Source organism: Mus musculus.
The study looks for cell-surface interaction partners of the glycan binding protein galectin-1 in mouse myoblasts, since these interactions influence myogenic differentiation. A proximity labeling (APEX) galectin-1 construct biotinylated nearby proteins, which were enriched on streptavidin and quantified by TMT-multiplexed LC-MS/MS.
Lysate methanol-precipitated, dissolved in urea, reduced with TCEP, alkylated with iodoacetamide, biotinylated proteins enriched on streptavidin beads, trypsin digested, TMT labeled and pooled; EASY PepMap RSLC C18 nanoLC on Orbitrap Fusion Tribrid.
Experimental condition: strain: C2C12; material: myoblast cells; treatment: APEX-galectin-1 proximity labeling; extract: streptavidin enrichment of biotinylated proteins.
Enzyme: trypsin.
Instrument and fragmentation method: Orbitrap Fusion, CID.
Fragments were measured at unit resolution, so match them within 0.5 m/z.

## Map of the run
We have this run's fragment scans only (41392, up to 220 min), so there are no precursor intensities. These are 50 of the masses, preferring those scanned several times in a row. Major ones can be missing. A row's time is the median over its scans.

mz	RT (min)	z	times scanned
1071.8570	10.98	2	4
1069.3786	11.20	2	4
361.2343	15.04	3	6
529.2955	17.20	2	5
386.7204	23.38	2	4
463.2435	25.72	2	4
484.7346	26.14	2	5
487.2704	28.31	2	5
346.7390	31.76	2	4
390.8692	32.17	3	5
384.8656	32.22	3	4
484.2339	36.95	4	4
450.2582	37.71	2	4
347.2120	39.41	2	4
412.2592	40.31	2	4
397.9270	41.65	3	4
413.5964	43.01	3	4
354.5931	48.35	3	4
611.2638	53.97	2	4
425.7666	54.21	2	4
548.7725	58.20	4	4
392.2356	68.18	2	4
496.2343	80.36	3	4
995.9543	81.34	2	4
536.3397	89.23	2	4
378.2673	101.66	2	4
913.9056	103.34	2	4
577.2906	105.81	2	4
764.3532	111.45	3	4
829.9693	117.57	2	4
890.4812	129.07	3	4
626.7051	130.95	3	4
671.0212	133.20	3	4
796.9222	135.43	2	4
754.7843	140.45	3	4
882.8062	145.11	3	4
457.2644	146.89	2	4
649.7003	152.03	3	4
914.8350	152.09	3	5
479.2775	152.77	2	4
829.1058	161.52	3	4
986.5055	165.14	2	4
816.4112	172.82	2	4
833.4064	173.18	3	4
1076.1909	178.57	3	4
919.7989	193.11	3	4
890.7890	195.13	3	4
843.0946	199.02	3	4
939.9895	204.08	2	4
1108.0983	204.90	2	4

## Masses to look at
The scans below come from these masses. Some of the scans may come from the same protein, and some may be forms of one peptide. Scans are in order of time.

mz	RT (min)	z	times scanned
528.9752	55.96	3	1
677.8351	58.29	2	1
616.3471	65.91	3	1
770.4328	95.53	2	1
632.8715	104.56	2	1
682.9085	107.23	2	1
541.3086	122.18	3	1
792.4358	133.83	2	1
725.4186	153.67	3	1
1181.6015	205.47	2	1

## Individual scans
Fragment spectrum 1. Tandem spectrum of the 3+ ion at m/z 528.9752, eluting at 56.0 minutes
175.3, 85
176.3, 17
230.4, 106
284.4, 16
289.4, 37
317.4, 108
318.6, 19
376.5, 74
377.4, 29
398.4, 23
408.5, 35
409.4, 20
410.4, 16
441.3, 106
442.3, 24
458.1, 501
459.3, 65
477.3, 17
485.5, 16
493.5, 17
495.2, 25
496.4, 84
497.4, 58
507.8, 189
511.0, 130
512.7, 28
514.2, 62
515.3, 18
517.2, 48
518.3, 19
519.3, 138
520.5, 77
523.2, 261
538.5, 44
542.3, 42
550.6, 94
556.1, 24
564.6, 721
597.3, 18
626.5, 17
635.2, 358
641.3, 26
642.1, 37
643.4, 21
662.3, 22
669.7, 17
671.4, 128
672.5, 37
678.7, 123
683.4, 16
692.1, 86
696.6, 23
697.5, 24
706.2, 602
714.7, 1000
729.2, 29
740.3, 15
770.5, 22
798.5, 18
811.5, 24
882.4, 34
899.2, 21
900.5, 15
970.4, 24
Matches:
* [+229.1629]-SPQEVK[+229.1629]PGER, 0.99
Source protein: Disintegrin and metalloproteinase domain-containing protein 17 (Adam17, Q9Z0F8)
What each peak is: b6++ at 564.6, b9++ at 706.2, y6++ or y4 at 458.1, y9++ at 635.2, prec-H2O+++ at 523.2, b4 at 671.4, b1 at 317.4, y4-NH3 at 441.3, y1 at 175.3, b3 at 542.3, b4 isotope at 672.5, a1 at 289.4, y5++ at 408.5, y4-NH3 isotope at 442.3, b5 at 770.5

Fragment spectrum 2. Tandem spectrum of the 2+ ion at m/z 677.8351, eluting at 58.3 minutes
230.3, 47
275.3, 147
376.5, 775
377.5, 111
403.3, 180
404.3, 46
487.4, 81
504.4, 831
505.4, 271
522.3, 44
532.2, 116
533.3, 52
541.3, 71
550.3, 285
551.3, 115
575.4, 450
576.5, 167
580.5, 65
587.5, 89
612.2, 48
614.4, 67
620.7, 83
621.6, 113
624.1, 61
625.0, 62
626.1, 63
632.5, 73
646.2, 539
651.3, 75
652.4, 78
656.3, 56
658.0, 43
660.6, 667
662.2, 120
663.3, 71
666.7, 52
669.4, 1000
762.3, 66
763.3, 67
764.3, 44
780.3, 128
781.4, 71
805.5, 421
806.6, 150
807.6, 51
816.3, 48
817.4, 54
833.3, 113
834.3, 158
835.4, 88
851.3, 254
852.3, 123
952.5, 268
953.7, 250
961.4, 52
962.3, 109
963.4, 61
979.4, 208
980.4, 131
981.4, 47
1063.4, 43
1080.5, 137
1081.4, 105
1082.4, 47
Matches:
* NC[+57.0215]QFETAQK[+229.1629], 0.99
Source protein: Disintegrin and metalloproteinase domain-containing protein 17 (Adam17, Q9Z0F8)
What each peak is: y2 at 504.4, y1 at 376.5, y3 at 575.4, y5 at 805.5, b4 at 550.3, y2 isotope at 505.4, y6 at 952.5, b7 at 851.3, b8 at 979.4, b3 or y5++ at 403.3, y3 isotope at 576.5, b7-NH3 at 834.3, y5 isotope at 806.6, b2 at 275.3, y7 at 1080.5, b8 isotope at 980.4, b6 at 780.3, b7 isotope at 852.3, b5-NH3 at 662.2, b4 isotope at 551.3, b7-H2O at 833.3, y1 isotope at 377.5, b8-NH3 at 962.3, y7 isotope at 1081.4, b7-NH3 isotope at 835.4, y2-NH3 at 487.4, a5 at 651.3, b6 isotope at 781.4, b6-NH3 at 763.3, b6-H2O at 762.3, b8-NH3 isotope at 963.4, b8-H2O at 961.4, a4 at 522.3

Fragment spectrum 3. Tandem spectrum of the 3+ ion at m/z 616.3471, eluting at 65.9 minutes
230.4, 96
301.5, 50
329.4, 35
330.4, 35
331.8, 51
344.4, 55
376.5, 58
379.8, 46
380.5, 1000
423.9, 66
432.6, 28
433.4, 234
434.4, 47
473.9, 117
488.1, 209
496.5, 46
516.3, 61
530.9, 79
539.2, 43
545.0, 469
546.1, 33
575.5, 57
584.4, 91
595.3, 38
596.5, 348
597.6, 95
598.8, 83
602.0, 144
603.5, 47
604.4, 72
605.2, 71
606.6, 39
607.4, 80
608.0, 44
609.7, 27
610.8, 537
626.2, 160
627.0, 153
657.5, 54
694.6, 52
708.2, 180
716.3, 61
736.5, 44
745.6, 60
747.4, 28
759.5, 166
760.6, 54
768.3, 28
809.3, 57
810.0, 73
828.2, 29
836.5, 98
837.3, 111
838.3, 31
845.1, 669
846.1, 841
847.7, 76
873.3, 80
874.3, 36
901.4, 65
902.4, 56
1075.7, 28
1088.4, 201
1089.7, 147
Matches:
* [+229.1629]-GK[+229.1629]DSQNYYGK[+229.1629], 0.99
Source protein: Choline transporter-like protein 2 (Slc44a2, Q8BY89)
What each peak is: b3++ or y4++ at 380.5, y7++ or b6++ at 545.0, y3 at 596.5, y2 at 433.4, b5++ at 488.1, y7 at 1088.4, b8++ at 708.2, y4 or b3 at 759.5, b7++ or b2-H2O at 626.2, y3 isotope at 597.6, y5 at 873.3, y2 isotope at 434.4, b9++ at 736.5, y5 isotope at 874.3

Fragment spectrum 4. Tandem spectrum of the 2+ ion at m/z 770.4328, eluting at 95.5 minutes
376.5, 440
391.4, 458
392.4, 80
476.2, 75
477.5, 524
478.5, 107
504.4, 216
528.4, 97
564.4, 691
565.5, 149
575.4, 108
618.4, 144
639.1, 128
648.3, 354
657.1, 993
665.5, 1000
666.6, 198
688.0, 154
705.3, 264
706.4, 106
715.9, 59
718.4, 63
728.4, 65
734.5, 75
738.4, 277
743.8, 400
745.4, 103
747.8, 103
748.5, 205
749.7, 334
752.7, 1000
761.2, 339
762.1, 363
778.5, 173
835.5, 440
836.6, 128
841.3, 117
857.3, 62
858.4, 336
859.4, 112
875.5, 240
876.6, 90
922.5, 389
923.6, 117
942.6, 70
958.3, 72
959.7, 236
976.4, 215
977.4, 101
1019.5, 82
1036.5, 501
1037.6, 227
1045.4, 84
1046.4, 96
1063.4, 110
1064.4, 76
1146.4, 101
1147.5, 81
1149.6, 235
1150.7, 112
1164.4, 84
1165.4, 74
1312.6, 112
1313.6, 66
Matches:
* NIYLNSGLTSTK[+229.1629], 0.99
Source protein: Disintegrin and metalloproteinase domain-containing protein 17 (Adam17, Q9Z0F8)
What each peak is: y4 at 665.5, y10++ at 657.1, y3 at 564.4, y2 at 477.5, y8 at 1036.5, b3 at 391.4, y1 at 376.5, y6 at 835.5, y7 at 922.5, prec-H2O++ at 761.2, b6 at 705.3, b8 at 875.5, y9 at 1149.6, y8 isotope at 1037.6, b4 at 504.4, b9 at 976.4, y4 isotope at 666.6, y5 at 778.5, y3 isotope at 565.5, b5 at 618.4, y6 isotope at 836.6, y7 isotope at 923.6, y10 at 1312.6, y9 isotope at 1150.7, b10 at 1063.4, y9++ at 575.4, y2 isotope at 478.5, b6 isotope at 706.4, b7-NH3 at 745.4, b9 isotope at 977.4, b11-H2O at 1146.4, b10-NH3 at 1046.4, b8 isotope at 876.6, y8-NH3 at 1019.5, b11-H2O isotope at 1147.5, b3 isotope at 392.4, b10 isotope at 1064.4, a7 at 734.5, a4 at 476.2, b9-H2O at 958.3, y10 isotope at 1313.6, b8-H2O at 857.3

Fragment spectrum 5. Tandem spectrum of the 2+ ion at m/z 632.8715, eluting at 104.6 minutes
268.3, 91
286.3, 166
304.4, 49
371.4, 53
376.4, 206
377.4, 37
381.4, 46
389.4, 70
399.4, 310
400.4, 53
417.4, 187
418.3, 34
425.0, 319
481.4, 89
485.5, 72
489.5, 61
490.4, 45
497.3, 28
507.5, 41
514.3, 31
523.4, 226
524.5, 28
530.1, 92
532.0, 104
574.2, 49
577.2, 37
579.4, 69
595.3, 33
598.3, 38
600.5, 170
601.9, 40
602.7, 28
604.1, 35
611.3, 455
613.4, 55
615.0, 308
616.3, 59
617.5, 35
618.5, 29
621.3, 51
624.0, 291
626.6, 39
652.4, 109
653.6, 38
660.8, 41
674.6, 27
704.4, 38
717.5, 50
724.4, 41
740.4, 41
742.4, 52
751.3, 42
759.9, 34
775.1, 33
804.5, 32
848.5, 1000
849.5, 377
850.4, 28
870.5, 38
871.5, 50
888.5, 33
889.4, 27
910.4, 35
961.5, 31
Matches:
* TTTLPVEFK[+229.1629], 0.99
Source protein: CCN family member 2 (Ccn2, P29268)
What each peak is: y5 at 848.5, y5 isotope at 849.5, y5++ at 425.0, b4-H2O at 399.4, prec-H2O++ at 624.0, y2 at 523.4, y1 at 376.4, b4 at 417.4, b3-H2O at 286.3, y3 at 652.4, y7++ at 532.0, y6++ at 481.4, b6 at 613.4, b4-H2O isotope at 400.4, b7 at 742.4, b8-H2O at 871.5, b7-H2O at 724.4, y3 isotope at 653.6, y1 isotope at 377.4, b4 isotope at 418.3, b5 at 514.3, y6 at 961.5, y2 isotope at 524.5

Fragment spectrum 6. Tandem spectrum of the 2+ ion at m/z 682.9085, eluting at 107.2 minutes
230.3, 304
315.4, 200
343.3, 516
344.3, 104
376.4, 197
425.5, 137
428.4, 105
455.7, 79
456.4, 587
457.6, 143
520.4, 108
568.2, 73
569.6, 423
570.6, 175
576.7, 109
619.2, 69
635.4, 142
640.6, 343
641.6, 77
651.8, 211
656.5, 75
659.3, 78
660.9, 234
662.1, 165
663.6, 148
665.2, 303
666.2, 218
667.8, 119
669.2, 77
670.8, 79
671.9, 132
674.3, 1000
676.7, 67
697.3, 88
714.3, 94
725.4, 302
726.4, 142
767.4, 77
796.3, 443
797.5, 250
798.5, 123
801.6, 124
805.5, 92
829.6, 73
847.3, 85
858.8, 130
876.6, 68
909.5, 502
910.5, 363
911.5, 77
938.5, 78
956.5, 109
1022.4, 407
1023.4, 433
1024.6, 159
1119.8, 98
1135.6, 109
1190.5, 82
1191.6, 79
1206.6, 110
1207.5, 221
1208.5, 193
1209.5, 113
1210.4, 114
Matches:
* [+229.1629]-LIIAGTSAYAR, 0.99
Source protein: Serine hydroxymethyltransferase, mitochondrial (Shmt2, Q9CZN7)
What each peak is: prec-H2O++ at 674.3, b2 at 456.4, b1 at 343.3, y9 at 909.5, y8 at 796.3, b3 at 569.6, y10 at 1022.4, y9 isotope at 910.5, b4 at 640.6, y7 at 725.4, y8 isotope at 797.5, a1 at 315.4, b3 isotope at 570.6, b2 isotope at 457.6, y7 isotope at 726.4, b8 at 956.5, a2 at 428.4, b9 at 1119.8, b10 at 1190.5, b8-H2O at 938.5, b4 isotope at 641.6

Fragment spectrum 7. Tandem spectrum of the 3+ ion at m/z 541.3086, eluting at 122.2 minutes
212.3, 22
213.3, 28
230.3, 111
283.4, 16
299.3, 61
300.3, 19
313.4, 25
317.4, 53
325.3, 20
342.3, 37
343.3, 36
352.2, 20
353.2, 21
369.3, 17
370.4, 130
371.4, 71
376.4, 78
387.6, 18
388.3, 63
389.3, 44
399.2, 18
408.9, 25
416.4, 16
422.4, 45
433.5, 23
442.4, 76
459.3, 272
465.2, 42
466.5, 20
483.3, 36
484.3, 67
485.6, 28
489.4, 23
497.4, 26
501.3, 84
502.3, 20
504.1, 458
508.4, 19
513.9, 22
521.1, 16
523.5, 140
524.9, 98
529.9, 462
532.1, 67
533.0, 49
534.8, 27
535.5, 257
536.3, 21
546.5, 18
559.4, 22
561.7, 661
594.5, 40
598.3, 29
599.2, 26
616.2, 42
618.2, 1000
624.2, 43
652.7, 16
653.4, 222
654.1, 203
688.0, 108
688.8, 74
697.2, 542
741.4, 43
Matches:
* DNSALDPIIHGLK[+229.1629], 0.99
Source protein: Receptor-type tyrosine-protein phosphatase gamma (Ptprg, Q05909)
What each peak is: y9++ at 618.2, y8++ at 561.7, y11++ at 697.2, b10-H2O++ at 529.9, y7++ at 504.1, y11-H2O+++ at 459.3, prec-H2O+++ at 535.5, y10++ at 653.4, b4-H2O at 370.4, b2 at 230.3, y11-H2O++ at 688.0, b5 at 501.3, y1 at 376.4, b4 at 388.3, b6 at 616.2, y2 at 489.4, b5 isotope at 502.3

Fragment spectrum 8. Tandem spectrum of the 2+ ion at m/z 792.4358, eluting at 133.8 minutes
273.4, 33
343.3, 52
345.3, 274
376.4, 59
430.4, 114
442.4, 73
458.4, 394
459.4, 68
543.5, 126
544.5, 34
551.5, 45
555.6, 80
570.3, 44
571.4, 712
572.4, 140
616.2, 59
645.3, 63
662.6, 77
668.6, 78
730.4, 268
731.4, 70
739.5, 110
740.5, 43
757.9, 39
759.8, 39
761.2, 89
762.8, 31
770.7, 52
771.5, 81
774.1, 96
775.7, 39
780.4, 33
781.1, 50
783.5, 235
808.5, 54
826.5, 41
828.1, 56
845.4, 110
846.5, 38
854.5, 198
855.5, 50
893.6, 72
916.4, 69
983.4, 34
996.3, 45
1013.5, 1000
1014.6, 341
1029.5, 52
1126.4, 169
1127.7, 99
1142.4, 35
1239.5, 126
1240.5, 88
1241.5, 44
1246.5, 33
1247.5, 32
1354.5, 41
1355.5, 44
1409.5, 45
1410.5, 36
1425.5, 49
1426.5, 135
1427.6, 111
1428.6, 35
Matches:
* [+229.1629]-DLLPASLGSYYR, 0.99
Source protein: Receptor-type tyrosine-protein phosphatase gamma (Ptprg, Q05909)
What each peak is: y9 at 1013.5, b3 at 571.4, b2 at 458.4, y9 isotope at 1014.6, b1 at 345.3, prec-H2O++ at 783.5, y10 at 1126.4, b3 isotope at 572.4, a3 at 543.5, y11 at 1239.5, a2 at 430.4, y7 at 845.4, b5 at 739.5, y11 isotope at 1240.5, b4 at 668.6, y8 at 916.4, b2 isotope at 459.4, y5 at 645.3, b6-H2O at 808.5, y4-H2O at 570.3, b6 at 826.5, y7 isotope at 846.5

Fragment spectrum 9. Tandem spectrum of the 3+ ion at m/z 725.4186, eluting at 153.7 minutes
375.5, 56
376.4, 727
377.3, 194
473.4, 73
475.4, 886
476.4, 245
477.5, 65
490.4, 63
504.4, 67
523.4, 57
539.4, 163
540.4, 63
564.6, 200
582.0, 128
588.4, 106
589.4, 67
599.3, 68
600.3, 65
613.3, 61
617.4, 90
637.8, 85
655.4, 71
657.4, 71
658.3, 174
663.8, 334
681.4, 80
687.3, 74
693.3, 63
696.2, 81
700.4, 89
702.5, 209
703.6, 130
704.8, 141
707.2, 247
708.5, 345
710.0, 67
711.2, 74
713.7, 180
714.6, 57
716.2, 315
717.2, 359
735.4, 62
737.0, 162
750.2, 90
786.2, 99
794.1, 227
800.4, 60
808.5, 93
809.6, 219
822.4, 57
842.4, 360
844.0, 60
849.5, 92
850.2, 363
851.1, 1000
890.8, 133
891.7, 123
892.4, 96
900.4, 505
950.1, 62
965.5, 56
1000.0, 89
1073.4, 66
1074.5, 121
Matches:
* NADK[+229.1629]PFLFYFNIVK[+229.1629], 0.99
Source protein: Choline transporter-like protein 2 (Slc44a2, Q8BY89)
What each peak is: y2 at 475.4, y1 at 376.4, b13++ at 900.4, b12++ at 850.2, b9++ or y12+++ at 663.8, y2 isotope at 476.4, b11++ at 794.1, y4 at 702.5, y1 isotope at 377.3, b4 at 658.3, b10++ at 737.0, b8++ at 582.0, y3 at 588.4, y5 at 849.5

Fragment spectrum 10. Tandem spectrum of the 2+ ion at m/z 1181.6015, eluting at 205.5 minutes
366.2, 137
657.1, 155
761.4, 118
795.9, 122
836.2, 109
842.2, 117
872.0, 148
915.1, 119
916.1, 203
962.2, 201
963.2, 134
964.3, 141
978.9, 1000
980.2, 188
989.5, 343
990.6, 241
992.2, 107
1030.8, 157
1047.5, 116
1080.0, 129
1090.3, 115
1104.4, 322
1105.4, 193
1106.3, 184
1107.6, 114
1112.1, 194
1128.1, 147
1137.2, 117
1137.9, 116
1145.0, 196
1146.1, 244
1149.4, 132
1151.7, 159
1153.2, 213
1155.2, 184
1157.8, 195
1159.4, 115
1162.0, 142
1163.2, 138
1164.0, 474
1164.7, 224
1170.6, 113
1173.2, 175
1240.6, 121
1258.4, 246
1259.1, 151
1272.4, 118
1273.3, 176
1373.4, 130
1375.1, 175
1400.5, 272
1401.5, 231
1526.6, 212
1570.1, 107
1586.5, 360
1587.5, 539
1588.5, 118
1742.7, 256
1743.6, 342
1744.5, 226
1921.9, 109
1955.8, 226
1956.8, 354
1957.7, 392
Matches:
* [+229.1629]-ALEAFDLDPAQWGVNVQPY, 0.99
Source protein: Serine hydroxymethyltransferase, mitochondrial (Shmt2, Q9CZN7)
What each peak is: b12 at 1586.5, b7 at 989.5, b14 isotope at 1743.6, b8 at 1104.4, b11 at 1400.5, b14 at 1742.7, y11 at 1258.4, b7 isotope at 990.6, b11 isotope at 1401.5, b16 at 1955.8, y8 at 962.2, b8 isotope at 1105.4, y8 isotope at 963.2, y12 at 1373.4, b5 at 761.4, b10 at 1272.4, y9 at 1090.3

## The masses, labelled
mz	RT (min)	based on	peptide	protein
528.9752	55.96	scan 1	[+229.1629]-SPQEVK[+229.1629]PGER	Adam17
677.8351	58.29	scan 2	NC[+57.0215]QFETAQK[+229.1629]	Adam17
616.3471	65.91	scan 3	[+229.1629]-GK[+229.1629]DSQNYYGK[+229.1629]	Slc44a2
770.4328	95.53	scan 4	NIYLNSGLTSTK[+229.1629]	Adam17
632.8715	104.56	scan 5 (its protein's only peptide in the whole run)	TTTLPVEFK[+229.1629]	Ccn2 (rests on one peptide)
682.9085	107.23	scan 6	[+229.1629]-LIIAGTSAYAR	Shmt2
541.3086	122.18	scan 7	DNSALDPIIHGLK[+229.1629]	Ptprg
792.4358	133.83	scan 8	[+229.1629]-DLLPASLGSYYR	Ptprg
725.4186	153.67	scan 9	NADK[+229.1629]PFLFYFNIVK[+229.1629]	Slc44a2
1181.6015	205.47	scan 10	[+229.1629]-ALEAFDLDPAQWGVNVQPY	Shmt2

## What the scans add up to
- Scans 1, 2 and 4: 3 peptides of Disintegrin and metalloproteinase domain-containing protein 17 (Adam17, Q9Z0F8). These scans cover residues 287-296, 377-388 and 524-532 of its 827 residues.
- Scans 3 and 9: 2 peptides of Choline transporter-like protein 2 (Slc44a2, Q8BY89). These scans cover residues 2-11 and 81-94 of its 706 residues.
- Scans 6 and 10: 2 peptides of Serine hydroxymethyltransferase, mitochondrial (Shmt2, Q9CZN7). These scans cover residues 123-141 and 220-230 of its 504 residues.
- Scans 7 and 8: 2 peptides of Receptor-type tyrosine-protein phosphatase gamma (Ptprg, Q05909). These scans cover residues 210-222 and 240-251 of its 1442 residues.